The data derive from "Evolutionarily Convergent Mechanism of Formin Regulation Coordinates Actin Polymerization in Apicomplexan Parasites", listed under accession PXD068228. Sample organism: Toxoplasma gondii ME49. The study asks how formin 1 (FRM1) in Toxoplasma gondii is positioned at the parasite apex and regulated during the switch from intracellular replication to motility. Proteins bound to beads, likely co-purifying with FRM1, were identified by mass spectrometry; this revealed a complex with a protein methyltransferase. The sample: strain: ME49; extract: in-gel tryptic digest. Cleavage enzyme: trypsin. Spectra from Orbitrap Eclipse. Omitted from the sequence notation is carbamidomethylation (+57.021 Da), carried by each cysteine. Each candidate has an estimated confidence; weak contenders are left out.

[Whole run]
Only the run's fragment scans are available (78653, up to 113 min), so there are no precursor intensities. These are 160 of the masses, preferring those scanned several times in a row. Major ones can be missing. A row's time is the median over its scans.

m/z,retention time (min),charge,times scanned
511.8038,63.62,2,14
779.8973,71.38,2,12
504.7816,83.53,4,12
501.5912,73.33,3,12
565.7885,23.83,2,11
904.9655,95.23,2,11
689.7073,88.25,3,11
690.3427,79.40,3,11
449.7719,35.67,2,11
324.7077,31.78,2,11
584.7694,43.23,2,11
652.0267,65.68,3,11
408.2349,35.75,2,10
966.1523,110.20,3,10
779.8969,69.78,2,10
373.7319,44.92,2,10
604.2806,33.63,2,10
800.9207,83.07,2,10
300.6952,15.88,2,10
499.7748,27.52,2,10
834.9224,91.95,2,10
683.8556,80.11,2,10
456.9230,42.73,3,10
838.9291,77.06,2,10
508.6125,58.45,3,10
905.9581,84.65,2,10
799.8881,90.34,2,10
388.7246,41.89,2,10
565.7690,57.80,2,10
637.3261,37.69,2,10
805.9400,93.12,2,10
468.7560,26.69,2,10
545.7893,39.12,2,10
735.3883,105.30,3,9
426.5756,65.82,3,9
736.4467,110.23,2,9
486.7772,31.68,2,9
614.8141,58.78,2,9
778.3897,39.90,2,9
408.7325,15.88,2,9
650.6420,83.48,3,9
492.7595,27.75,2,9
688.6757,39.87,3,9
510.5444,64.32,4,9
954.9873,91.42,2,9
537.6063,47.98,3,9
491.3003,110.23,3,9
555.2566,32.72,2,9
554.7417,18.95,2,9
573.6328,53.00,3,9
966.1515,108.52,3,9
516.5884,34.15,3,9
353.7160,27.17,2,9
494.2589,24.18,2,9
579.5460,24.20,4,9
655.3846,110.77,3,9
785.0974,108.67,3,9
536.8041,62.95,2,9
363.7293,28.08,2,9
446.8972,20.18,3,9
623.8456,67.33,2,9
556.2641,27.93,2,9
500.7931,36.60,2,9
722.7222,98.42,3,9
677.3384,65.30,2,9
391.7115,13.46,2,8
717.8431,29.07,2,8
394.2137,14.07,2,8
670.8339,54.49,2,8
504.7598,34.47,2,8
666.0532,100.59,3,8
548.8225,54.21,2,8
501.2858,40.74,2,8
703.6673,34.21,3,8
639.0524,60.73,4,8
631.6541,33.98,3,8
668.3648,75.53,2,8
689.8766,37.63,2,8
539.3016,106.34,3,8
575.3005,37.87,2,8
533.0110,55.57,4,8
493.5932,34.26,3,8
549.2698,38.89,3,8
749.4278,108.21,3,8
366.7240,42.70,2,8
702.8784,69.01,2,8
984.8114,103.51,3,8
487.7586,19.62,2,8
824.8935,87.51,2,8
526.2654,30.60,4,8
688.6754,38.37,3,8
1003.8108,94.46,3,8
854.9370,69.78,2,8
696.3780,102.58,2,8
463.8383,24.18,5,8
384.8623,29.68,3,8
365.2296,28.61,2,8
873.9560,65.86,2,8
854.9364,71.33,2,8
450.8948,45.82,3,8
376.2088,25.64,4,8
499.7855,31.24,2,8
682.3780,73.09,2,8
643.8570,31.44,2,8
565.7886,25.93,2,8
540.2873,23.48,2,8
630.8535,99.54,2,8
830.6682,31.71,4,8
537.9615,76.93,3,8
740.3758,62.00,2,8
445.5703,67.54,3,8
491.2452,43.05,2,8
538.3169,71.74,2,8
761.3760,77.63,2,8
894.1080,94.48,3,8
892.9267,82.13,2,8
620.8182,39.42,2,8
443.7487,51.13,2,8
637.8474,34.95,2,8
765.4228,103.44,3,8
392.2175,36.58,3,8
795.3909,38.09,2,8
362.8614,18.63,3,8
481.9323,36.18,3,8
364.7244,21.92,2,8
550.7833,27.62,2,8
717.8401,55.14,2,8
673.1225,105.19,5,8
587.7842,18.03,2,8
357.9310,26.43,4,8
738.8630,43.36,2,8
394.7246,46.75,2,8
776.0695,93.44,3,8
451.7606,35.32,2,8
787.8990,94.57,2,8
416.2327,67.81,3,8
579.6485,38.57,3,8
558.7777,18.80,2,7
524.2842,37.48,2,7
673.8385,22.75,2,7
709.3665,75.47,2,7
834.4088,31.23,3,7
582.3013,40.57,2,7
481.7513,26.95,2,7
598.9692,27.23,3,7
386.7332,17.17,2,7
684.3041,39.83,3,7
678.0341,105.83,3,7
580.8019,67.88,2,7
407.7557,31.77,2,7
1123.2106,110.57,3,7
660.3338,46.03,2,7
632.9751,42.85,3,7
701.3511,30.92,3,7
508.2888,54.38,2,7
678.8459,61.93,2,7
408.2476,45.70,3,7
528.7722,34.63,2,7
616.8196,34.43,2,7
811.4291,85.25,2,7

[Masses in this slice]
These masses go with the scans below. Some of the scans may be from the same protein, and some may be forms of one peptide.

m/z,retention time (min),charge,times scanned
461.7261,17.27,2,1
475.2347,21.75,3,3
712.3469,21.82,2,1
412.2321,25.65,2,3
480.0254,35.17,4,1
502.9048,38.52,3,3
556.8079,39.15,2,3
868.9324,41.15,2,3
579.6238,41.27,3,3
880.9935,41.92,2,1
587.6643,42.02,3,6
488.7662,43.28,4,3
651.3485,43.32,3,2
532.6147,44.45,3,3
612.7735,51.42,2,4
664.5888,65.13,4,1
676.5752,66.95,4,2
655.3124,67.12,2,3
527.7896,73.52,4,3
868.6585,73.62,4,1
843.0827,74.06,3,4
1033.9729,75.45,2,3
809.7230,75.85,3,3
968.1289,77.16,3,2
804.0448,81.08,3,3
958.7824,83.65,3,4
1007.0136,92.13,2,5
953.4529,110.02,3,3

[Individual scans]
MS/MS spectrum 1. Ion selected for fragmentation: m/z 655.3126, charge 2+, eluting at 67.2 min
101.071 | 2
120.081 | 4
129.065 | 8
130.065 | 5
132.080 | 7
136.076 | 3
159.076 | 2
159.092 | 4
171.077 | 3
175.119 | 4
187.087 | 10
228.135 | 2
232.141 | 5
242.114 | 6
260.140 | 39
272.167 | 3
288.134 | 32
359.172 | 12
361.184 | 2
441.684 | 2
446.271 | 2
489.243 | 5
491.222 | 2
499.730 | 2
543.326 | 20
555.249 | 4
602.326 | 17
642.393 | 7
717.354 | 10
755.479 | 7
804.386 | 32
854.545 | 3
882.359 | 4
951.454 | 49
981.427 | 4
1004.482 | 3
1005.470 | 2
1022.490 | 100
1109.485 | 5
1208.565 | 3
Interpretation: TWAFSDIQEGR, probability 99%
Peak labels: 1022.49 [y9+] | 951.45 [y8+] | 260.14 [a2+] | 804.39 [y7+] | 288.13 [b2+] | 602.33 [y5+] | 359.17 [b3+] | 717.35 [y6+] | 232.14 [y2+] | 489.24 [y4+] | 159.09 [immonium W] | 120.08 [immonium F] | 175.12 [y1+] | 1004.48 [y9-H2O+] | 1208.57 [y10+] | 361.18 [y3+] | 101.07 [immonium Q] | 1005.47 [y9-NH3+]

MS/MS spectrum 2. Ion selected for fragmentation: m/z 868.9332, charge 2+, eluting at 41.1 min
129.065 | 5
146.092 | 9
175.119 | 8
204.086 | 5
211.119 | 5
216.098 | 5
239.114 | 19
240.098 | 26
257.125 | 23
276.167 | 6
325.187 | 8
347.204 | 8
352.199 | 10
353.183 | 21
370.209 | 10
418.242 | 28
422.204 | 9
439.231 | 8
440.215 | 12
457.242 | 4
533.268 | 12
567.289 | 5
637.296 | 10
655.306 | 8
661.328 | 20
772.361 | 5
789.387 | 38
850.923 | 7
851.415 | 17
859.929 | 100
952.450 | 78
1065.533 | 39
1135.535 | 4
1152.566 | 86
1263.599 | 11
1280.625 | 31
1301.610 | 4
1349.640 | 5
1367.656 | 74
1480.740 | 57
Interpretation: QQLSQSLYQQDAATR, probability 99%
Peak labels: 859.93 [parent-H2O++] | 1152.57 [y10+] | 952.45 [y8+] | 1367.66 [y12+] | 1480.74 [y13+] | 1065.53 [y9+] | 789.39 [y7+] | 1280.63 [y11+] | 418.24 [y4+] | 240.10 [b2-NH3+] | 257.13 [b2+] | 353.18 [b3-NH3+] | 661.33 [y6+] | 239.11 [b2-H2O+] | 533.27 [y5+] | 440.22 [b4-NH3+] | 1263.60 [y11-NH3+] | 370.21 [b3+] | 352.20 [b3-H2O+] | 439.23 [b4-H2O+] | 347.20 [y3+] | 655.31 [b6-NH3+] | 175.12 [y1+] | 276.17 [y2+] | 1349.64 [y12-H2O+] | 772.36 [y7-NH3+] | 567.29 [b5-H2O+] | 216.10 [internal SQ] | 1301.61 [b11-H2O+] | 457.24 [b4+] | 1135.54 [y10-NH3+]

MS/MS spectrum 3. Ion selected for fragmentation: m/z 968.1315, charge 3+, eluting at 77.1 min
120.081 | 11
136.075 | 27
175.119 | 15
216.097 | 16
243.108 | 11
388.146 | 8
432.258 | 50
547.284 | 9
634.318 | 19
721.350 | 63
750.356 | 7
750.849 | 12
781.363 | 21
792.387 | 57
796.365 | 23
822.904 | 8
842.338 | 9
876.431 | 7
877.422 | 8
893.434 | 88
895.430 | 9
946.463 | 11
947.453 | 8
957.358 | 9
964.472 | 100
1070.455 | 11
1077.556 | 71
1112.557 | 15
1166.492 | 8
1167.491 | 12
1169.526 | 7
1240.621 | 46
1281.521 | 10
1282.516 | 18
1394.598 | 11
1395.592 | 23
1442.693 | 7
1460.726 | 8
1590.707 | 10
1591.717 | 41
Interpretation: GHSGSINQLAFSENGYYLATASSDGTVR, probability 90%
Peak labels: 964.47 [y10+] | 893.43 [y9+] | 1077.56 [y11+] | 721.35 [y7+] | 792.39 [y8+] | 432.26 [y4+] | 1240.62 [y12+] | 136.08 [immonium Y] | 781.36 [b8+] | 634.32 [y6+] | 175.12 [y1+] | 1112.56 [b11+] | 946.46 [y10-H2O+] | 120.08 [immonium F] | 243.11 [internal NQ] | 547.28 [y5+] | 388.15 [internal SENG] | 877.42 [b9-NH3+] | 750.36 [b15++] | 876.43 [b9-H2O+]

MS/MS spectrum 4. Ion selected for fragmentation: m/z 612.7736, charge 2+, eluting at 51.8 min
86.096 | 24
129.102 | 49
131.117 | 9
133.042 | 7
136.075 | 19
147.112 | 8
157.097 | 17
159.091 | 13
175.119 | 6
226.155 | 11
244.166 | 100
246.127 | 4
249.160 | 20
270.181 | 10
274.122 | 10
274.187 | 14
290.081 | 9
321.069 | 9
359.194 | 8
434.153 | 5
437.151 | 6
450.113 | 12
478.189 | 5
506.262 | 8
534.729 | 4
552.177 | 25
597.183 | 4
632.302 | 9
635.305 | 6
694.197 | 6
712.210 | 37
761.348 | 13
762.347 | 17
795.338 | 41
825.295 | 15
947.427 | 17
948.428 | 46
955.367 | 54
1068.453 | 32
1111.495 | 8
Interpretation: GVLCCEFDPK, probability 99%
Peak labels: 244.17 [y2+] | 955.37 [y7+] | 129.10 [a2+] | 795.34 [y6+] | 1068.45 [y8+] | 552.18 [internal CEFD] | 86.10 [immonium L/I] | 157.10 [b2+] | 450.11 [internal CCE] | 226.16 [y2-H2O+] | 270.18 [b3+] | 274.12 [internal LC] | 321.07 [internal CC] | 290.08 [internal CE] | 147.11 [y1+] | 506.26 [y4+] | 359.19 [y3+] | 133.04 [immonium C(cam)] | 635.31 [y5+] | 437.15 [internal CEF] | 434.15 [internal LCC] | 478.19 [y7++] | 597.18 [internal CCEF] | 534.73 [y8++] | 246.13 [internal LC-CO]

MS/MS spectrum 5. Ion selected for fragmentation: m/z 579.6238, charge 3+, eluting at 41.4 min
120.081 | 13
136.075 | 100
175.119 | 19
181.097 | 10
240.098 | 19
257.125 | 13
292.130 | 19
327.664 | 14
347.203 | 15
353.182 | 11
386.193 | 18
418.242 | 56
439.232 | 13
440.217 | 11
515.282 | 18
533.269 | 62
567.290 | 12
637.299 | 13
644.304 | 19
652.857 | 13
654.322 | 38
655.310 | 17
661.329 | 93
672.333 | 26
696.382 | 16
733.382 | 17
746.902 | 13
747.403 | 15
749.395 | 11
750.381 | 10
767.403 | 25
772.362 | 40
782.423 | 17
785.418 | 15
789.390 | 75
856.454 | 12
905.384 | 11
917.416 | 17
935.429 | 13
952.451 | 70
The same neutral mass as scan 2, in a different charge state and at about the same time. Recurring here: that scan's b2+, y1+, y3+, y4+, y5+, y6+, y7+ and y8+.
Interpretation: QQLSQSLYQQDAATR, probability 99%
Peak labels: 136.08 [immonium Y] | 661.33 [y6+] | 789.39 [y7+] | 952.45 [y8+] | 533.27 [y5+] | 418.24 [y4+] | 772.36 [y7-NH3+] | 654.32 [b6-H2O+] | 672.33 [b6+] | 767.40 [b7-H2O+] | 644.30 [y6-NH3+] | 175.12 [y1+] | 240.10 [b2-NH3+] | 292.13 [internal YQ] | 386.19 [y7-H2O++] | 655.31 [b6-NH3+] | 347.20 [y3+] | 785.42 [b7+] | 935.43 [y8-NH3+] | 257.13 [b2+] | 439.23 [b4-H2O+] | 567.29 [b5-H2O+] | 353.18 [b3-NH3+] | 440.22 [b4-NH3+]

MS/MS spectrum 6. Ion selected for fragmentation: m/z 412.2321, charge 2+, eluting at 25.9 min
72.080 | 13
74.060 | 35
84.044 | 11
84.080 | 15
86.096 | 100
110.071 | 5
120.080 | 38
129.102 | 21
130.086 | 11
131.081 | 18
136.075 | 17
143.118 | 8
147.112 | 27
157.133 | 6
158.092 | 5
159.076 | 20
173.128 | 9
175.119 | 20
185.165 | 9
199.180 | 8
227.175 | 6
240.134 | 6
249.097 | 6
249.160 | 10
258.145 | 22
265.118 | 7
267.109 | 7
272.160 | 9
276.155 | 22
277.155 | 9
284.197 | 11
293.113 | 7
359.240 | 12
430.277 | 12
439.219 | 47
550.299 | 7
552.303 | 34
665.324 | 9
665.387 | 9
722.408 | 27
Interpretation: TGLIYEK, probability 99%
Peak labels: 86.10 [immonium L/I] | 439.22 [y3+] | 74.06 [a1+] | 552.30 [y4+] | 722.41 [y6+] | 147.11 [y1+] | 276.16 [y2+] | 258.15 [y2-H2O+] | 129.10 [y1-H2O+] | 159.08 [b2+] | 131.08 [a2+] | 136.08 [immonium Y] | 84.08 [immonium K-NH3] | 284.20 [internal GLI] | 130.09 [y1-NH3+] | 84.04 [immonium E-H2O] | 249.16 [internal IY-CO] | 665.39 [y5+] | 272.16 [b3+] | 277.16 [internal IY] | 199.18 [internal LI-CO] | 293.11 [internal YE] | 265.12 [internal YE-CO] | 227.18 [internal LI]

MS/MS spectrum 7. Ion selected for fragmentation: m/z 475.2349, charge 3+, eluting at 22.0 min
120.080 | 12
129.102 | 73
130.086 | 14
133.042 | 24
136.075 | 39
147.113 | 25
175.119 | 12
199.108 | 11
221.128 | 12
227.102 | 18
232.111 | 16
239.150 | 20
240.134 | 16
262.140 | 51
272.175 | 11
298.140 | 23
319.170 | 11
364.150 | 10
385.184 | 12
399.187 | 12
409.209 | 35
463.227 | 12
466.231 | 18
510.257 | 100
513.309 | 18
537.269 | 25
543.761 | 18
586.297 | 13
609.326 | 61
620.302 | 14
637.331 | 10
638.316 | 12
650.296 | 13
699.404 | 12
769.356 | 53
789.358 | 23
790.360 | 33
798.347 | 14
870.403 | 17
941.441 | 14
Interpretation: QKPEATCVTFDK, probability 99%
Peak labels: 510.26 [y4+] | 129.10 [y1-H2O+] | 609.33 [y5+] | 769.36 [y6+] | 262.14 [y2+] | 409.21 [y3+] | 537.27 [b5-NH3+] | 147.11 [y1+] | 133.04 [immonium C(cam)] | 298.14 [internal PEA] | 239.15 [b2-H2O+] | 466.23 [b4-NH3+] | 227.10 [internal PE] | 870.40 [y7+] | 240.13 [b2-NH3+] | 941.44 [y8+] | 130.09 [y1-NH3+] | 798.35 [b7-NH3+] | 120.08 [b2-H2O++] | 399.19 [b7-H2O++] | 638.32 [b6-NH3+] | 385.18 [y6++] | 319.17 [b6-H2O++] | 199.11 [internal PE-CO] | 637.33 [b6-H2O+] | 364.15 [internal TFD]

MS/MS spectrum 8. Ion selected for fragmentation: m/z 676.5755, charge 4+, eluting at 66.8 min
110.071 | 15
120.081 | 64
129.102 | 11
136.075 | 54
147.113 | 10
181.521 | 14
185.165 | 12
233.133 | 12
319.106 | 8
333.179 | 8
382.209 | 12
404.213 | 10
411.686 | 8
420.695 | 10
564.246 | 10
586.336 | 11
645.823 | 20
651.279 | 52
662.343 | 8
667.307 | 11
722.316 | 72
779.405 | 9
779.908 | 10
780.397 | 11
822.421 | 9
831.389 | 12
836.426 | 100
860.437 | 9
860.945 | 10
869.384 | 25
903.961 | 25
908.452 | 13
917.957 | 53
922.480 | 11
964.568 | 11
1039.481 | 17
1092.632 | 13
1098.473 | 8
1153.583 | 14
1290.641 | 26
Interpretation: HRGEVTCLSLHPLGNYFASCAADK, probability 99%
Peak labels: 836.43 [b15++] | 722.32 [y7+] | 120.08 [immonium F] | 136.08 [immonium Y] | 917.96 [b16++] | 651.28 [y6+] | 1290.64 [b11+] | 869.38 [y8+] | 645.82 [b11++] | 110.07 [immonium H] | 1153.58 [b10+] | 382.21 [internal PLGN] | 129.10 [y1-H2O+] | 420.70 [b7++] | 779.91 [b14++ isotope] | 404.21 [y4+] | 564.25 [y5+] | 147.11 [y1+] | 779.41 [b14++] | 411.69 [b7-H2O++] | 662.34 [b6-H2O+] | 319.11 [internal ASC] | 333.18 [y3+]

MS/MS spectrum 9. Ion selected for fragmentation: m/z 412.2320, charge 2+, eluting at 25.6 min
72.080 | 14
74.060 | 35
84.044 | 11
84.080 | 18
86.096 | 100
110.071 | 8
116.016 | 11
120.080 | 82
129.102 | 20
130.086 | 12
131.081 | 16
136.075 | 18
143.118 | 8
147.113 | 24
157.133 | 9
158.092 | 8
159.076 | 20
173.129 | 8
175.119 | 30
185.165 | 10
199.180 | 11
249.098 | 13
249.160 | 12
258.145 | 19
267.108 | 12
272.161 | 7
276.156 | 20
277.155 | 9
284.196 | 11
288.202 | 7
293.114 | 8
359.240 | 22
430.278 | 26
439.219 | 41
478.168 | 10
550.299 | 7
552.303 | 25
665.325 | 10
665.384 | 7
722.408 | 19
The same precursor as scan 6 and at about the same time. Shared peaks include that scan's b2+, b3+, y1+, y2+, y3+, y4+, y5+ and y6+.
Interpretation: TGLIYEK, probability 99%
Peak labels: 86.10 [immonium L/I] | 439.22 [y3+] | 74.06 [a1+] | 552.30 [y4+] | 147.11 [y1+] | 129.10 [y1-H2O+] | 159.08 [b2+] | 276.16 [y2+] | 722.41 [y6+] | 258.15 [y2-H2O+] | 136.08 [immonium Y] | 84.08 [immonium K-NH3] | 131.08 [a2+] | 130.09 [y1-NH3+] | 249.16 [internal IY-CO] | 284.20 [internal GLI] | 84.04 [immonium E-H2O] | 277.16 [internal IY] | 293.11 [internal YE] | 272.16 [b3+] | 665.38 [y5+]

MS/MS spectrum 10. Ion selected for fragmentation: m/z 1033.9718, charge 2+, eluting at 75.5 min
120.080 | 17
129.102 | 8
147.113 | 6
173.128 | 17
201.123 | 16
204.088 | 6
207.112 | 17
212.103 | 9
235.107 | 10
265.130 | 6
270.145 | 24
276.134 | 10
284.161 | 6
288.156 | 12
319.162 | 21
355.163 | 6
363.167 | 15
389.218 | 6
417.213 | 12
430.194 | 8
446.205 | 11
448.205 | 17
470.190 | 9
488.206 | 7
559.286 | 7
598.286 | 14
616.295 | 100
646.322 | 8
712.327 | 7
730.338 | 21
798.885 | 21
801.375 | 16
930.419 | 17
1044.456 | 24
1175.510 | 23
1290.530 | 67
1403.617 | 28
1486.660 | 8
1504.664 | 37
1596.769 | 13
Interpretation: SLSFQTIDMNEANPAEGDK, probability 99%
Peak labels: 616.30 [y6+] | 1290.53 [y12+] | 1504.66 [y14+] | 1403.62 [y13+] | 1044.46 [y10+] | 270.15 [b3-H2O+] | 1175.51 [y11+] | 730.34 [y7+] | 319.16 [y3+] | 930.42 [y9+] | 448.21 [y4+] | 207.11 [internal SF-CO] | 120.08 [immonium F] | 173.13 [a2+] | 801.38 [y8+] | 201.12 [b2+] | 363.17 [internal SFQ] | 598.29 [y6-H2O+] | 417.21 [b4-H2O+] | 288.16 [b3+] | 276.13 [internal FQ] | 235.11 [internal SF] | 212.10 [internal NP] | 470.19 [internal PAEGD] | 646.32 [b6-H2O+] | 129.10 [y1-H2O+] | 1486.66 [y14-H2O+] | 430.19 [y4-H2O+] | 712.33 [y7-H2O+] | 147.11 [y1+] | 355.16 [internal PAEG]

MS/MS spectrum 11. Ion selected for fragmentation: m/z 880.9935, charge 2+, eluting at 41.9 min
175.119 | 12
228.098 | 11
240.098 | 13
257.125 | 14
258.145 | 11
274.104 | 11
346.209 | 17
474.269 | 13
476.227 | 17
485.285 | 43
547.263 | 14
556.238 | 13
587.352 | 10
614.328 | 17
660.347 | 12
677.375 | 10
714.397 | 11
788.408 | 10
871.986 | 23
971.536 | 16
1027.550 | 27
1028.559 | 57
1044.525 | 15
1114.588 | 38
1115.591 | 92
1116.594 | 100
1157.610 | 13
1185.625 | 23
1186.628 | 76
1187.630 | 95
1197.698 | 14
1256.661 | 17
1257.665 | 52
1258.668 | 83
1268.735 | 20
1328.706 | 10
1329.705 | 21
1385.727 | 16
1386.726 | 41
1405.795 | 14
Interpretation: QQVHALQQQLLQAQK, probability 99%
Peak labels: 871.99 [parent-H2O++] | 1268.74 [y11+] | 346.21 [y3+] | 476.23 [b4-NH3+] | 1044.53 [b9-NH3+] | 1197.70 [y10+] | 547.26 [b5-NH3+] | 1405.80 [y12+] | 257.13 [b2+] | 240.10 [b2-NH3+] | 1157.61 [b10-NH3+] | 474.27 [y4+] | 660.35 [b6-NH3+] | 258.15 [y2-NH3+] | 587.35 [y5+] | 788.41 [b7-NH3+] | 677.38 [b6+]
Another precursor seems to contribute: GTSEGAAASGGSLVEGPGVR, 2+, precursor 879.93. Ions: 175.12 [y1+] | 485.29 [y5+] | 614.33 [y6+] | 1027.55 [y11+] | 1114.59 [y12+] | 1185.63 [y13+] | 1256.66 [y14+]

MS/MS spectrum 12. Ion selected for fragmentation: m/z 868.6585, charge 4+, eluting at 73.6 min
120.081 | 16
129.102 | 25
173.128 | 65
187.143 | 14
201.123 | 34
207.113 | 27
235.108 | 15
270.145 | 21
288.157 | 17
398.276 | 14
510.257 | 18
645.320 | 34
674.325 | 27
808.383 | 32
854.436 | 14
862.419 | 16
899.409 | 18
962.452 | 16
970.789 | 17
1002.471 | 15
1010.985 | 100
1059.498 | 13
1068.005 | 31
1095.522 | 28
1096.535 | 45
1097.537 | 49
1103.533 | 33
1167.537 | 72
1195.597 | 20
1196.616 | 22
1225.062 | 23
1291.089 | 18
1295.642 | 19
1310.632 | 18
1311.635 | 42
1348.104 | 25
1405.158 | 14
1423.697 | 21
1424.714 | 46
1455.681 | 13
Interpretation: SLSFQTIDMNEANPAEGDKQKPEATCVTFDK, probability 90%
Peak labels: 1010.99 [y18++] | 1167.54 [y10+] | 173.13 [a2+] | 201.12 [b2+] | 1103.53 [y20++] | 1068.01 [y19++] | 207.11 [internal SF-CO] | 674.33 [y18+++] | 129.10 [y1-H2O+] | 1348.10 [y24++] | 1225.06 [y22++] | 1423.70 [y12+] | 270.15 [b3-H2O+] | 1295.64 [y11+] | 510.26 [y4+] | 288.16 [b3+] | 120.08 [immonium F] | 862.42 [y15++] | 962.45 [y17++] | 235.11 [internal SF] | 1002.47 [y18-NH3++] | 1059.50 [y19-NH3++]

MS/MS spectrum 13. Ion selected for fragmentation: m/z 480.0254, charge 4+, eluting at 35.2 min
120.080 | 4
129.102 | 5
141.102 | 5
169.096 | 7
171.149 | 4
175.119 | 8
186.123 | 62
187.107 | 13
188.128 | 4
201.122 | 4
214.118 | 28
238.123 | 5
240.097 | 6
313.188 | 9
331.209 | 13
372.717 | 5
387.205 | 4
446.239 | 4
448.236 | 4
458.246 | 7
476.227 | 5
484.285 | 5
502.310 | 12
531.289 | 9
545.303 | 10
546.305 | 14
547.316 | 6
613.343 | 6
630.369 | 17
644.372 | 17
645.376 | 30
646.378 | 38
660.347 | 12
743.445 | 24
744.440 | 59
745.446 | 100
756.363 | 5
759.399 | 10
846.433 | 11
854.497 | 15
Against scan 11, the neutral mass is about 156.10 Da heavier. Shifted by that mass: scan 11's y3+ to 502.31 (y4+ here), y4+ to 630.37 (y5+ here), y5+ to 743.45 (y6+ here).
Interpretation: QQVHALQQQLLQAQKR, probability 90%
Peak labels: 743.45 [y6+] | 630.37 [y5+] | 644.37 [b11++] | 502.31 [y4+] | 660.35 [b6-NH3+] | 313.19 [internal ALQ] | 175.12 [y1+] | 458.25 [b8-H2O++] | 613.34 [y5-NH3+] | 240.10 [b2-NH3+] | 484.29 [y8-NH3++] | 476.23 [b4-NH3+] | 238.12 [b4-H2O++]

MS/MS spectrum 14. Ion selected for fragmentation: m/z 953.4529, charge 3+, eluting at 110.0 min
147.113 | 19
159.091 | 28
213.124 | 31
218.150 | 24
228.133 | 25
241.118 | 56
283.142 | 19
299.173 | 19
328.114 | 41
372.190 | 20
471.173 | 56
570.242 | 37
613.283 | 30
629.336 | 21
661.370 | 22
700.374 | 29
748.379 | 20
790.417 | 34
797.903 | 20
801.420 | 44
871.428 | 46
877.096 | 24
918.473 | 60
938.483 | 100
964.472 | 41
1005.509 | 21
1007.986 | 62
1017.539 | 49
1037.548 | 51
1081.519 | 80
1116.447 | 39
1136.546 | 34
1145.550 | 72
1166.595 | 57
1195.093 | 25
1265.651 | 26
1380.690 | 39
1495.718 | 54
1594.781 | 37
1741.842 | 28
Interpretation: AAASAAGGDADEEPGLSEELVQEMQALAK, probability 90%
Peak labels: 918.47 [y8+] | 1017.54 [y9+] | 1116.45 [b13+] | 790.42 [y7+] | 218.15 [y2+] | 661.37 [y6+] | 372.19 [b5+] | 147.11 [y1+] | 283.14 [b4-H2O+]

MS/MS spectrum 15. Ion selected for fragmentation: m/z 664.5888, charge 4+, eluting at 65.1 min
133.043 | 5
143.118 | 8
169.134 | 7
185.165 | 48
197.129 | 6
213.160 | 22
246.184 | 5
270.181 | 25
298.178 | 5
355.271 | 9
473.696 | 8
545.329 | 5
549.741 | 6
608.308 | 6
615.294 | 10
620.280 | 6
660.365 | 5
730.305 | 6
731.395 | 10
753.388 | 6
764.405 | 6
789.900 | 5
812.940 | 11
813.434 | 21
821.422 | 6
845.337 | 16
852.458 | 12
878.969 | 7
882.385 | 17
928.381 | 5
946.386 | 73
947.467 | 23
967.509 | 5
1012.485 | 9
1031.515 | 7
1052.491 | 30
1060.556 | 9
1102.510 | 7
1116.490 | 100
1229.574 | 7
Interpretation: KHLETSGVCPVTAQSLSEADLADVK, probability 90%
Peak labels: 947.47 [y9+] | 813.43 [y16-H2O++] | 852.46 [b8+] | 731.40 [y7+] | 1060.56 [y10+] | 1012.49 [b9+] | 753.39 [b7+] | 545.33 [y5+] | 133.04 [immonium C(cam)] | 660.37 [y6+] | 246.18 [y2+]

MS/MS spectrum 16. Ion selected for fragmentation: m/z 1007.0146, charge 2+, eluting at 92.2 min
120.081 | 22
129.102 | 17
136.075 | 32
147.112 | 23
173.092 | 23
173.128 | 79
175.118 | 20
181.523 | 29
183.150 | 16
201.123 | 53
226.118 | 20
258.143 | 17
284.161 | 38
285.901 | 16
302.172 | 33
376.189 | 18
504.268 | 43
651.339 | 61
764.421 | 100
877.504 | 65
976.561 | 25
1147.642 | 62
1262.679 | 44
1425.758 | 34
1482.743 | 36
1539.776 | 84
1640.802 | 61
Interpretation: TVTATGGYDGNVILFDLEK, probability 99%
Peak labels: 764.42 [y6+] | 1539.78 [y14+] | 173.13 [a2+] | 877.50 [y7+] | 1147.64 [y10+] | 1640.80 [y15+] | 651.34 [y5+] | 201.12 [b2+] | 1262.68 [y11+] | 504.27 [y4+] | 284.16 [b3-H2O+] | 1482.74 [y13+] | 302.17 [b3+] | 136.08 [immonium Y] | 976.56 [y8+] | 147.11 [y1+] | 173.09 [internal TA] | 120.08 [immonium F] | 376.19 [internal LFD] | 129.10 [y1-H2O+] | 258.14 [y2-H2O+]

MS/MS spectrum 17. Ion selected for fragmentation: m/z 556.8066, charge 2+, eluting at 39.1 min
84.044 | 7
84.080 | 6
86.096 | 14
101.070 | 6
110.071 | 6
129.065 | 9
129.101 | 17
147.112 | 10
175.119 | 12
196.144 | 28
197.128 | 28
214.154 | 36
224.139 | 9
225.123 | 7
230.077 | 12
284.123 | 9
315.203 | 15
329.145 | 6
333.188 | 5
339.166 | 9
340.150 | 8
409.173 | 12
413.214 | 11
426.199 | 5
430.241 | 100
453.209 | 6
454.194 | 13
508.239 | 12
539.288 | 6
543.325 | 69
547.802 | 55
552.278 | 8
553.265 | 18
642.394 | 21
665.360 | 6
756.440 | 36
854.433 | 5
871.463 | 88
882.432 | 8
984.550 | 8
Interpretation: QIDNVLPASR, probability 99%
Peak labels: 430.24 [y4+] | 871.46 [y8+] | 543.33 [y5+] | 547.80 [parent-H2O++] | 756.44 [y7+] | 214.15 [a2+] | 642.39 [y6+] | 553.27 [b5-NH3+] | 86.10 [immonium L/I] | 454.19 [b4-NH3+] | 230.08 [internal DN] | 175.12 [y1+] | 413.21 [y4-NH3+] | 339.17 [b3-H2O+] | 224.14 [b2-H2O+] | 552.28 [b5-H2O+] | 340.15 [b3-NH3+] | 984.55 [y9+] | 84.04 [immonium Q-NH3] | 225.12 [b2-NH3+] | 329.15 [internal DNV] | 101.07 [a1+] | 453.21 [b4-H2O+] | 665.36 [b6-H2O+] | 854.43 [y8-NH3+] | 333.19 [y3+]

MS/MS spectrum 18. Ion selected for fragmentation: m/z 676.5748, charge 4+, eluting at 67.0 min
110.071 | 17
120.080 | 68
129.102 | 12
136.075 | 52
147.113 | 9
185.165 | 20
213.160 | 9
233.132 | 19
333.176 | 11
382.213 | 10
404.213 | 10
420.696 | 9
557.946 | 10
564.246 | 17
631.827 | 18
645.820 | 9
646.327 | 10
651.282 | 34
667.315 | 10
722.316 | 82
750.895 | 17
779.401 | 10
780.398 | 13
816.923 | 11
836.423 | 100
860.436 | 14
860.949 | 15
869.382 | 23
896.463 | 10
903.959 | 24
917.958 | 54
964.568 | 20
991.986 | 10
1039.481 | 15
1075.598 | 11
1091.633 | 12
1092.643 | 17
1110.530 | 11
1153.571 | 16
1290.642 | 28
Same precursor as scan 8 and at about the same time. The peaks in common include scan 8's b16++, y1+, y3+, y4+, y5+, y6+, y7+ and y8+.
Interpretation: HRGEVTCLSLHPLGNYFASCAADK, probability 99%
Peak labels: 836.42 [b15++] | 722.32 [y7+] | 120.08 [immonium F] | 917.96 [b16++] | 136.08 [immonium Y] | 651.28 [y6+] | 1290.64 [b11+] | 869.38 [y8+] | 564.25 [y5+] | 110.07 [immonium H] | 750.90 [b13++] | 1153.57 [b10+] | 129.10 [y1-H2O+] | 333.18 [y3+] | 646.33 [b11++ isotope] | 404.21 [y4+] | 557.95 [b15+++] | 779.40 [b14++] | 420.70 [b7++] | 147.11 [y1+] | 645.82 [b11++]

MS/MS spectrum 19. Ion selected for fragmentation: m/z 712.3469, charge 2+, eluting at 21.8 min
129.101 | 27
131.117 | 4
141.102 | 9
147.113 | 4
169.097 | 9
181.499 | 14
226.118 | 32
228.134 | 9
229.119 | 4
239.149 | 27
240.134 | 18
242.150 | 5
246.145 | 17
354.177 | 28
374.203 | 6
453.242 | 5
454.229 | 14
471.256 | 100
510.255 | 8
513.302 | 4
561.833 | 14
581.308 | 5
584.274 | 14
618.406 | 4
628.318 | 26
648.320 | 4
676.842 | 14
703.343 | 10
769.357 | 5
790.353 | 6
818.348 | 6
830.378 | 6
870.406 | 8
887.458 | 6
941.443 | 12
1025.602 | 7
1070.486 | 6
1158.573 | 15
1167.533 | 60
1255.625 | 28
The same neutral mass as scan 7, at another charge and at about the same time. Recurring here: scan 7's y1+, y4+, y6+, y7+ and y8+.
Interpretation: QKPEATCVTFDK, probability 99%
Peak labels: 1167.53 [y10+] | 129.10 [y1-H2O+] | 239.15 [b2-H2O+] | 240.13 [b2-NH3+] | 584.27 [y10++] | 941.44 [y8+] | 703.34 [parent-H2O++] | 510.26 [y4+] | 870.41 [y7+] | 1070.49 [y9+] | 769.36 [y6+] | 648.32 [y11++] | 147.11 [y1+]

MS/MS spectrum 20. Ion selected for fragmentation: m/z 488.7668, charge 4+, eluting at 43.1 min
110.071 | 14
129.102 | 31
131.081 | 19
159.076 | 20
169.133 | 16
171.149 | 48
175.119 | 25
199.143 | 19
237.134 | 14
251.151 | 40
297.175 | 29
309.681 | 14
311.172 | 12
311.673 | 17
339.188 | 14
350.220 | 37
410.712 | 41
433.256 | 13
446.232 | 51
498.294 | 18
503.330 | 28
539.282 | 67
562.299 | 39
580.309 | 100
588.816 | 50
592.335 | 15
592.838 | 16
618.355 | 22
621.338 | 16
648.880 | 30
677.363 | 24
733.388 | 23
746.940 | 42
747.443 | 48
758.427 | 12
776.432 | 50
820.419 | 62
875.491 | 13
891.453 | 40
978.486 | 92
Interpretation: LHVTEPVVVSASDDKTVR, probability 99%
Peak labels: 580.31 [b5+] | 978.49 [y9+] | 539.28 [y10++] | 820.42 [y7+] | 446.23 [y8++] | 776.43 [b7+] | 588.82 [y11++] | 171.15 [internal VV-CO] | 410.71 [y7++] | 251.15 [b2+] | 891.45 [y8+] | 562.30 [b5-H2O+] | 350.22 [b3+] | 503.33 [y4+] | 175.12 [y1+] | 677.36 [b6+] | 733.39 [y6+] | 618.36 [y5+] | 159.08 [internal SA] | 131.08 [internal SA-CO] | 199.14 [internal VV] | 237.13 [internal HV] | 110.07 [immonium H] | 309.68 [y5++] | 339.19 [b6++] | 433.26 [b4-H2O+] | 875.49 [b8+] | 758.43 [b7-H2O+]

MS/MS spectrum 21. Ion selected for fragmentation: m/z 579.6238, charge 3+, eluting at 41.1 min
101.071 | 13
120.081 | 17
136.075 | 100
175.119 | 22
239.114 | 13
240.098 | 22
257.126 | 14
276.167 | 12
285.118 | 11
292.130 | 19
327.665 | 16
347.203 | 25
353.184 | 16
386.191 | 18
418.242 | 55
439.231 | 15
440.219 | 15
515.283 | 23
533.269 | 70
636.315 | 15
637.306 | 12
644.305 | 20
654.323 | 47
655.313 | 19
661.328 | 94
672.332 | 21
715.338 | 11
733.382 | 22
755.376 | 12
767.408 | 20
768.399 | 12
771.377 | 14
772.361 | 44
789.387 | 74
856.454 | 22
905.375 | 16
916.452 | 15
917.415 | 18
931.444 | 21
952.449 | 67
The same precursor as scan 5 and at about the same time. The peaks in common include scan 5's b6+, y1+, y3+, y4+, y5+, y6+, y7+ and y8+.
Interpretation: QQLSQSLYQQDAATR, probability 99%
Peak labels: 136.08 [immonium Y] | 661.33 [y6+] | 789.39 [y7+] | 533.27 [y5+] | 952.45 [y8+] | 418.24 [y4+] | 654.32 [b6-H2O+] | 772.36 [y7-NH3+] | 347.20 [y3+] | 175.12 [y1+] | 240.10 [b2-NH3+] | 672.33 [b6+] | 767.41 [b7-H2O+] | 644.31 [y6-NH3+] | 655.31 [b6-NH3+] | 292.13 [internal YQ] | 386.19 [y7-H2O++] | 353.18 [b3-NH3+] | 440.22 [b4-NH3+] | 439.23 [b4-H2O+] | 771.38 [y7-H2O+] | 257.13 [b2+] | 239.11 [b2-H2O+] | 101.07 [a1+] | 276.17 [y2+]

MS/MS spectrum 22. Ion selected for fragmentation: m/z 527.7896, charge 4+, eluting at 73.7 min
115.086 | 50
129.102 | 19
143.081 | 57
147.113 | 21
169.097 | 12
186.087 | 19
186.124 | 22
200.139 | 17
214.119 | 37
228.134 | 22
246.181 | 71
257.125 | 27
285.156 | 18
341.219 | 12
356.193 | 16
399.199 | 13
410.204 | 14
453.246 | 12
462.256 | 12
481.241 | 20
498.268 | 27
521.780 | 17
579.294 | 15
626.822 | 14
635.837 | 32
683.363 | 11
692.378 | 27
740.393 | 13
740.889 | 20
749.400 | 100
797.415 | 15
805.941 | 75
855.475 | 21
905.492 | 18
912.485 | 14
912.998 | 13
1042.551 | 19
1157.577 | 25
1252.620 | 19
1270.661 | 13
Interpretation: AAAANVINLLDHTDKVTDVK, probability 99%
Peak labels: 749.40 [y13++] | 805.94 [y14++] | 246.18 [y2+] | 143.08 [b2+] | 115.09 [a2+] | 214.12 [b3+] | 635.84 [y11++] | 257.13 [internal AAN] | 692.38 [y12++] | 498.27 [b6+] | 1157.58 [y10+] | 228.13 [internal IN] | 186.12 [a3+] | 855.48 [y15++] | 147.11 [y1+] | 740.89 [y13-NH3++] | 481.24 [b6-NH3+] | 1042.55 [y9+] | 129.10 [y1-H2O+] | 186.09 [internal AN] | 285.16 [b4+] | 905.49 [y8+] | 521.78 [y9++] | 200.14 [internal IN-CO] | 356.19 [internal AANV] | 579.29 [y10++] | 740.39 [y13-H2O++] | 1270.66 [y11+] | 399.20 [b5+] | 462.26 [y4+] | 341.22 [internal INL] | 453.25 [y8++]

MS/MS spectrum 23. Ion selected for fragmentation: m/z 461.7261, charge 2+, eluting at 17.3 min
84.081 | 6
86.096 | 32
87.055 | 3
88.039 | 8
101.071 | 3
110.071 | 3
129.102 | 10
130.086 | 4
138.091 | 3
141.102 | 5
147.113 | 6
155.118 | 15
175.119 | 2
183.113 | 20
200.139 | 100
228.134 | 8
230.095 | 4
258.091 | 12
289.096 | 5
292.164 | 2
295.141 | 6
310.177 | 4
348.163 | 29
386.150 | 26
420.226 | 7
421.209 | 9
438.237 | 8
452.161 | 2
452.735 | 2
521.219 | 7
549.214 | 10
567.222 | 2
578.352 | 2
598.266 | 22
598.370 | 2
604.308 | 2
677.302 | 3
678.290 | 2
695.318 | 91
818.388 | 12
Interpretation: NLPCQYK, probability 99%
Peak labels: 200.14 [a2+] | 695.32 [y5+] | 86.10 [immonium L/I] | 348.16 [y5++] | 386.15 [internal PCQ] | 598.27 [y4+] | 258.09 [internal PC] | 549.21 [internal PCQY] | 129.10 [y1-H2O+] | 421.21 [y3-NH3+] | 228.13 [b2+] | 438.24 [y3+] | 420.23 [y3-H2O+] | 84.08 [immonium K-NH3] | 147.11 [y1+] | 289.10 [internal CQ] | 310.18 [y2+] | 130.09 [y1-NH3+] | 230.10 [internal PC-CO] | 101.07 [immonium Q] | 87.06 [a1+] | 678.29 [y5-NH3+] | 452.16 [internal CQY] | 292.16 [y2-H2O+]

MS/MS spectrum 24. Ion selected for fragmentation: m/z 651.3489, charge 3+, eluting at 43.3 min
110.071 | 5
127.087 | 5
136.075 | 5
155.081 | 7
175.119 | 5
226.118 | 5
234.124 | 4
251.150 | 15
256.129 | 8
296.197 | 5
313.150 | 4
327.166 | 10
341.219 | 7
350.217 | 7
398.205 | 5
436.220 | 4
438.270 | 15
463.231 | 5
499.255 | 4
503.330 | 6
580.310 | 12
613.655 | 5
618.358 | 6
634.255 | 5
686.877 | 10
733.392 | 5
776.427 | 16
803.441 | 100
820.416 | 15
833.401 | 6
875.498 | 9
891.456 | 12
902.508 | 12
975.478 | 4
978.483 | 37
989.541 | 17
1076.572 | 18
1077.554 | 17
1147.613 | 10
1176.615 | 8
The same neutral mass as scan 20, at another charge and at about the same time. Shared peaks include that scan's b8+, y1+, y4+, y5+, y6+, y7+, y8+ and y9+.
Interpretation: LHVTEPVVVSASDDKTVR, probability 90%
Peak labels: 978.48 [y9+] | 1077.55 [y10+] | 776.43 [b7+] | 251.15 [b2+] | 820.42 [y7+] | 580.31 [b5+] | 891.46 [y8+] | 686.88 [y13++] | 875.50 [b8+] | 1176.62 [y11+] | 350.22 [b3+] | 618.36 [y5+] | 503.33 [y4+] | 613.66 [y17+++] | 175.12 [y1+] | 110.07 [immonium H] | 296.20 [internal PVV] | 733.39 [y6+]
Another precursor seems to contribute: GPASSVPVTYAPR, 2+, precursor 651.34. Ions: 155.08 [b2+] | 226.12 [b3+] | 313.15 [b4+] | 499.26 [b6+] | 803.44 [y7+] | 902.51 [y8+] | 989.54 [y9+] | 1076.57 [y10+] | 1147.61 [y11+]

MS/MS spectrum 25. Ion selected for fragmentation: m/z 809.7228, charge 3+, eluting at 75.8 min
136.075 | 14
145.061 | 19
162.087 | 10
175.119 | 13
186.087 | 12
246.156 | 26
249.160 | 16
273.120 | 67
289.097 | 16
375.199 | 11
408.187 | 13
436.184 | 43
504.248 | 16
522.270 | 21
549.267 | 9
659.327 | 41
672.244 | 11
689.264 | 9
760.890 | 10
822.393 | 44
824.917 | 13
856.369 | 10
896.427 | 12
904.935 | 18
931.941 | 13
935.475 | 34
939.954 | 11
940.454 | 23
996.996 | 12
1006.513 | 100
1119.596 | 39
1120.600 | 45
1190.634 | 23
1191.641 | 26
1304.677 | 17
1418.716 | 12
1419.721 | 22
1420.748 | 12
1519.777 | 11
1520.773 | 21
Interpretation: SGQYIACGATNNAIALYHFEAR, probability 99%
Peak labels: 1006.51 [y8+] | 273.12 [b3+] | 1120.60 [y9+ isotope] | 822.39 [y6+] | 436.18 [b4+] | 659.33 [y5+] | 1119.60 [y9+] | 935.48 [y7+] | 1191.64 [y10+ isotope] | 246.16 [y2+] | 940.45 [y17++ isotope] | 1190.63 [y10+] | 522.27 [y4+] | 145.06 [b2+] | 1304.68 [y11+] | 289.10 [internal ACG] | 136.08 [immonium Y] | 408.19 [a4+] | 175.12 [y1+] | 1418.72 [y12+] | 186.09 [internal GQ] | 939.95 [y17++] | 375.20 [y3+] | 1519.78 [y13+] | 549.27 [b5+]

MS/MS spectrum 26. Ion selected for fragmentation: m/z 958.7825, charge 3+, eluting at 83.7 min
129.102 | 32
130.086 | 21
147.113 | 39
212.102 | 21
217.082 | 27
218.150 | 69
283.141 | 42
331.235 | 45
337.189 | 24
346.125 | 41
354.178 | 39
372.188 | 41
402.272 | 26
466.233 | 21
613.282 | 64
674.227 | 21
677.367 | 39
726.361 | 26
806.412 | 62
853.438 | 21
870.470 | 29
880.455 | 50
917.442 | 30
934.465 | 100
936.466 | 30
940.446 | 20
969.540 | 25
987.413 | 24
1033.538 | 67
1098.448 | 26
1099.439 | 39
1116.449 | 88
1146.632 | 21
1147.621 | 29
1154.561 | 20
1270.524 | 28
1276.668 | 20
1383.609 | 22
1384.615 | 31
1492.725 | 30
Against scan 14, the neutral mass is about 15.99 Da heavier. Shared peaks include scan 14's b5+, b13+, y1+ and y2+. Moved by the same mass: scan 14's y6+ to 677.37, y7+ to 806.41, y8+ to 934.47, y9+ to 1033.54.
Interpretation: AAASAAGGDADEEPGLSEELVQEM[+15.9949]QALAK, probability 99%
Peak labels: 934.47 [y8+] | 1116.45 [b13+] | 218.15 [y2+] | 1033.54 [y9+] | 613.28 [internal PGLSEE] | 806.41 [y7+] | 331.24 [y3+] | 283.14 [b4-H2O+] | 346.13 [internal SEE] | 372.19 [b5+] | 677.37 [y6+] | 147.11 [y1+] | 354.18 [b5-H2O+] | 129.10 [y1-H2O+] | 1384.62 [b16+ isotope] | 917.44 [y8-NH3+] | 870.47 [y8-CH4SO+] | 1270.52 [b15+] | 217.08 [internal SE] | 1098.45 [b13-H2O+] | 402.27 [y4+] | 969.54 [y9-CH4SO+] | 987.41 [b12+] | 1383.61 [b16+] | 130.09 [y1-NH3+] | 1146.63 [y10+]

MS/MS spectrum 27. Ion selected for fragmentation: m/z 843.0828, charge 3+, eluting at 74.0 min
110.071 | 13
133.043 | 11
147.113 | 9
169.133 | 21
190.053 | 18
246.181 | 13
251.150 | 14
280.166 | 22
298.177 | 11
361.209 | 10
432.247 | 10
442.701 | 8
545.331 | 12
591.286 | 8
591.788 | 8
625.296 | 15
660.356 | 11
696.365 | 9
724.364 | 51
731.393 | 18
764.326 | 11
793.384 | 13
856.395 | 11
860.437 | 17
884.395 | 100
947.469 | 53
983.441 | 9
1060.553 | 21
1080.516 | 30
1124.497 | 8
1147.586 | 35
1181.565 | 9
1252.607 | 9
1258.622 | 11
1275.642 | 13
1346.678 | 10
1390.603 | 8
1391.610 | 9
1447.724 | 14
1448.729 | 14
Against scan 15, the neutral mass is about 128.10 Da lighter. The peaks in common include that scan's y2+, y5+, y6+, y7+, y9+ and y10+. Shifted by that mass: that scan's b7+ to 625.30 (b6+ here), b8+ to 724.36 (b7+ here), b9+ to 884.40 (b8+ here).
Interpretation: HLETSGVCPVTAQSLSEADLADVK, probability 99%
Peak labels: 884.40 [b8+] | 947.47 [y9+] | 724.36 [b7+] | 1147.59 [y11+] | 1080.52 [b10+] | 280.17 [internal PVT-H2O] | 1060.55 [y10+] | 731.39 [y7+] | 860.44 [y8+] | 625.30 [b6+] | 251.15 [b2+] | 1448.73 [y14+ isotope] | 1447.72 [y14+] | 110.07 [immonium H] | 246.18 [y2+] | 1275.64 [y12+] | 545.33 [y5+] | 298.18 [internal PVT] | 1258.62 [y12-NH3+] | 660.36 [y6+] | 133.04 [immonium C(cam)] | 856.40 [a8+] | 361.21 [y3+] | 1346.68 [y13+] | 432.25 [y4+] | 696.37 [a7+] | 1252.61 [b12+] | 1181.57 [b11+] | 147.11 [y1+] | 983.44 [b19-NH3++] | 442.70 [b8++] | 591.79 [b11++ isotope] | 591.29 [b11++]

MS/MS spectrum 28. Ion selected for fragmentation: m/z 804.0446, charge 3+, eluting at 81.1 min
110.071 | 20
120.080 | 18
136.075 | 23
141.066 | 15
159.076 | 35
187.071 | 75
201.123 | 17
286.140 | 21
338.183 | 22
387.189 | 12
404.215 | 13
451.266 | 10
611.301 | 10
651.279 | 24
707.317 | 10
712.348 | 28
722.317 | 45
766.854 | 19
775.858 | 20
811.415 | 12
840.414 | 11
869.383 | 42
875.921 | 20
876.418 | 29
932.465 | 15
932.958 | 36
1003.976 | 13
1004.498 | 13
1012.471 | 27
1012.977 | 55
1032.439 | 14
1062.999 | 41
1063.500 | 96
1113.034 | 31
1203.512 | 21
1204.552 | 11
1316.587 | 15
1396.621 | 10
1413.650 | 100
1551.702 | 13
Relative to scan 18, the neutral mass is about 293.16 Da lighter. The peaks in common include that scan's y4+, y6+, y7+ and y8+.
Interpretation: GEVTCLSLHPLGNYFASCAADK, probability 99%
Peak labels: 1413.65 [y13+] | 1063.50 [y19++ isotope] | 187.07 [b2+] | 1012.98 [y18++ isotope] | 722.32 [y7+] | 869.38 [y8+] | 1063.00 [y19++] | 159.08 [a2+] | 876.42 [y16++ isotope] | 1012.47 [y18++] | 651.28 [y6+] | 136.08 [immonium Y] | 338.18 [internal SLH] | 286.14 [b3+] | 1203.51 [y11+] | 775.86 [y14++] | 875.92 [y16++] | 110.07 [immonium H] | 766.85 [y14-H2O++] | 120.08 [immonium F] | 201.12 [internal VT] | 1316.59 [y12+] | 932.47 [y17++] | 1032.44 [y9+] | 404.22 [y4+] | 387.19 [b4+] | 451.27 [internal LSLH] | 1396.62 [y13-NH3+]

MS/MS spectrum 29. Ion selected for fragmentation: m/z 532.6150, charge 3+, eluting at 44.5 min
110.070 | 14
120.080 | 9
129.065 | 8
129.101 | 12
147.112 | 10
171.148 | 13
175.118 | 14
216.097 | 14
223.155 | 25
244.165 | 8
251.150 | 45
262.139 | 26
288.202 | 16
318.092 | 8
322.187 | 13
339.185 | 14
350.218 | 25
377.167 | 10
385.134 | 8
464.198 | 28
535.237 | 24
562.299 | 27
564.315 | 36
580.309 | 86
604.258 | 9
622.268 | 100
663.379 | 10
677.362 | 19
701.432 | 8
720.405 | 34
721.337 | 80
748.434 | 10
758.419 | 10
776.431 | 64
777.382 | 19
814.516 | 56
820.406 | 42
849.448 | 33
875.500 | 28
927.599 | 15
Compared with scan 24, the neutral mass is about 356.20 Da lighter. Shared peaks include that scan's b2+, b3+, b5+, b7+ and b8+. Moved by the same mass: that scan's y9+ to 622.27 (y6+ here), y10+ to 721.34 (y7+ here), y11+ to 820.41 (y8+ here).
Interpretation: LHVTEPVVVSASDDK, probability 99%
Peak labels: 622.27 [y6+] | 580.31 [b5+] | 721.34 [y7+] | 776.43 [b7+] | 251.15 [b2+] | 820.41 [y8+] | 464.20 [y4+] | 875.50 [b8+] | 562.30 [b5-H2O+] | 262.14 [y2+] | 223.16 [a2+] | 350.22 [b3+] | 535.24 [y5+] | 677.36 [b6+] | 110.07 [immonium H] | 339.19 [b6++] | 129.10 [y1-H2O+] | 147.11 [y1+] | 748.43 [a7+] | 758.42 [b7-H2O+] | 377.17 [y3+] | 604.26 [y6-H2O+] | 318.09 [internal SDD]

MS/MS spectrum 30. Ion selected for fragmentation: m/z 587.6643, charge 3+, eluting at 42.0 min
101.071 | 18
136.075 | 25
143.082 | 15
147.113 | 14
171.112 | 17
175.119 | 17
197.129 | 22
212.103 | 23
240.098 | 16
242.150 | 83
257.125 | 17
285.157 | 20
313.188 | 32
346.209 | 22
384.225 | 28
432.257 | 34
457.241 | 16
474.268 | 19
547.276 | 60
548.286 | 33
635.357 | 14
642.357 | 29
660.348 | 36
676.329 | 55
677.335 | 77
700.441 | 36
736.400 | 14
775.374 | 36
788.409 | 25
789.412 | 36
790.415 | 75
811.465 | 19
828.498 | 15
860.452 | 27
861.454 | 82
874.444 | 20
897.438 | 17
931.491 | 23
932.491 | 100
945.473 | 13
Same neutral mass as scan 11, at another charge and at about the same time. Shared peaks include scan 11's b2+, y3+ and y4+.
Interpretation: QQVHALQQQLLQAQK, probability 90%
Peak labels: 700.44 [y6+] | 660.35 [b6-NH3+] | 313.19 [internal ALQ] | 788.41 [b7-NH3+] | 346.21 [y3+] | 474.27 [y4+] | 811.47 [y7-NH3+] | 101.07 [a1+] | 257.13 [b2+] | 240.10 [b2-NH3+] | 457.24 [y4-NH3+] | 828.50 [y7+] | 635.36 [b11-H2O++] | 147.11 [y1+]

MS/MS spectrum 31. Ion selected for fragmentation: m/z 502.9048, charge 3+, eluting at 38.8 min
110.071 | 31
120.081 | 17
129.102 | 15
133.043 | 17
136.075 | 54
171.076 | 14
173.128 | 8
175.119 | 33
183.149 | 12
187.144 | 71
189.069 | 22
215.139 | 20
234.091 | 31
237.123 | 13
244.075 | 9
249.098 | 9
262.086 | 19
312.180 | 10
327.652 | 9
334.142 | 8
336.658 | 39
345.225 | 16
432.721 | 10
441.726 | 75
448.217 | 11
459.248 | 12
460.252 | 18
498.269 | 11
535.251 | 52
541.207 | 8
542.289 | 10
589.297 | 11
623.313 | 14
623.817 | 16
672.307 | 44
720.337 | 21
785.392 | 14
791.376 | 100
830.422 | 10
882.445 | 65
Interpretation: CTYSLPLHSSADR, probability 99%
Peak labels: 441.73 [y8++] | 882.45 [y8+] | 136.08 [immonium Y] | 535.25 [y5+] | 672.31 [y6+] | 336.66 [y6++] | 175.12 [y1+] | 110.07 [immonium H] | 234.09 [a2+] | 262.09 [b2+] | 133.04 [a1+] | 623.82 [y11++ isotope] | 623.31 [y11++] | 785.39 [y7+] | 498.27 [y9++] | 448.22 [y4+] | 432.72 [y8-H2O++] | 327.65 [y6-H2O++] | 244.08 [b2-H2O+]

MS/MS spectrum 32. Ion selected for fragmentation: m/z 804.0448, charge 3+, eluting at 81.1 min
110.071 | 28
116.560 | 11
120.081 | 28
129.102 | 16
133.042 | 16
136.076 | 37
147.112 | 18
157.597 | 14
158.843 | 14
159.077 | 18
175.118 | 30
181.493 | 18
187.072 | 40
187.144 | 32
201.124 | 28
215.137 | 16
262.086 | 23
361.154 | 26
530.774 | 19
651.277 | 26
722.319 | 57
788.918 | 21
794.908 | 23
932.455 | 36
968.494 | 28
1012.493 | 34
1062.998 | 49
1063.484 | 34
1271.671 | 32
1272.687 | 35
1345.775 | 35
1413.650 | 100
The same precursor as scan 28 and at about the same time. Recurring here: scan 28's b2+, y6+, y7+, y13+, y17++ and y19++.
Interpretation: GEVTCLSLHPLGNYFASCAADK, probability 90%
Peak labels: 1413.65 [y13+] | 722.32 [y7+] | 1063.00 [y19++] | 187.07 [b2+] | 136.08 [immonium Y] | 932.46 [y17++] | 120.08 [immonium F] | 201.12 [internal VT] | 110.07 [immonium H] | 651.28 [y6+] | 361.15 [internal VTC] | 262.09 [internal TC] | 147.11 [y1+] | 159.08 [a2+] | 129.10 [y1-H2O+] | 133.04 [immonium C(cam)]

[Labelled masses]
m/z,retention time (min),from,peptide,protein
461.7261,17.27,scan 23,NLPCQYK,Pre-mRNA-processing factor 19 (A0A125YIX7)
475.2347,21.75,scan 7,QKPEATCVTFDK,Pre-mRNA-processing factor 19 (A0A125YIX7)
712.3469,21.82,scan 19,QKPEATCVTFDK,Pre-mRNA-processing factor 19 (A0A125YIX7)
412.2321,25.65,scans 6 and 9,TGLIYEK,Pre-mRNA-processing factor 19 (A0A125YIX7)
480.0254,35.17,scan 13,QQVHALQQQLLQAQKR,Pre-mRNA-processing factor 19 (A0A125YIX7)
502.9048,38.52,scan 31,CTYSLPLHSSADR,Pre-mRNA-processing factor 19 (A0A125YIX7)
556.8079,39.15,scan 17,QIDNVLPASR,Pre-mRNA-processing factor 19 (A0A125YIX7)
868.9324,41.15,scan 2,QQLSQSLYQQDAATR,Pre-mRNA-processing factor 19 (A0A125YIX7)
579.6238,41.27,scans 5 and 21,QQLSQSLYQQDAATR,Pre-mRNA-processing factor 19 (A0A125YIX7)
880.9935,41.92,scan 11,QQVHALQQQLLQAQK,Pre-mRNA-processing factor 19 (A0A125YIX7)
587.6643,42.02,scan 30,QQVHALQQQLLQAQK,Pre-mRNA-processing factor 19 (A0A125YIX7)
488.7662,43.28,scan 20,LHVTEPVVVSASDDKTVR,Pre-mRNA-processing factor 19 (A0A125YIX7)
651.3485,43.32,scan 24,LHVTEPVVVSASDDKTVR,Pre-mRNA-processing factor 19 (A0A125YIX7)
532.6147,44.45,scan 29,LHVTEPVVVSASDDK,Pre-mRNA-processing factor 19 (A0A125YIX7)
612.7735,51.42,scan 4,GVLCCEFDPK,Pre-mRNA-processing factor 19 (A0A125YIX7)
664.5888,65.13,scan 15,KHLETSGVCPVTAQSLSEADLADVK,Pre-mRNA-processing factor 19 (A0A125YIX7)
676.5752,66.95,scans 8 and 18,HRGEVTCLSLHPLGNYFASCAADK,Pre-mRNA-processing factor 19 (A0A125YIX7)
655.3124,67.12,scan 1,TWAFSDIQEGR,Pre-mRNA-processing factor 19 (A0A125YIX7)
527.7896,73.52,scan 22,AAAANVINLLDHTDKVTDVK,Pre-mRNA-processing factor 19 (A0A125YIX7)
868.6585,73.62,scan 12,SLSFQTIDMNEANPAEGDKQKPEATCVTFDK,Pre-mRNA-processing factor 19 (A0A125YIX7)
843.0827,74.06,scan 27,HLETSGVCPVTAQSLSEADLADVK,Pre-mRNA-processing factor 19 (A0A125YIX7)
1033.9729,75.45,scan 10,SLSFQTIDMNEANPAEGDK,Pre-mRNA-processing factor 19 (A0A125YIX7)
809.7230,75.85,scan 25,SGQYIACGATNNAIALYHFEAR,Pre-mRNA-processing factor 19 (A0A125YIX7)
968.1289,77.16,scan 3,GHSGSINQLAFSENGYYLATASSDGTVR,Pre-mRNA-processing factor 19 (A0A125YIX7)
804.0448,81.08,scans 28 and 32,GEVTCLSLHPLGNYFASCAADK,Pre-mRNA-processing factor 19 (A0A125YIX7)
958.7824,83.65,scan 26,AAASAAGGDADEEPGLSEELVQEM[+15.9949]QALAK,Pre-mRNA-processing factor 19 (A0A125YIX7)
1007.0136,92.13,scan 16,TVTATGGYDGNVILFDLEK,Pre-mRNA-processing factor 19 (A0A125YIX7)
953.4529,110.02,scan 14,AAASAAGGDADEEPGLSEELVQEMQALAK,Pre-mRNA-processing factor 19 (A0A125YIX7)

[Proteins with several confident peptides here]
- Scans 1, 2, 3, 4, 5, 6, 7, 8, 9, 10, 11, 12, 13, 14, 15, 16, 17, 18, 19, 20, 21, 22, 23, 24, 25, 26, 27, 28, 29, 30, 31 and 32: 23 peptides of Pre-mRNA-processing factor 19 (TGME49_320210, A0A125YIX7). These scans cover residues 22-28, 33-57, 102-116, 130-174, 184-193, 199-221, 225-243, 262-279, 298-332, 339-345, 381-408 and 415-487 of its 515 residues.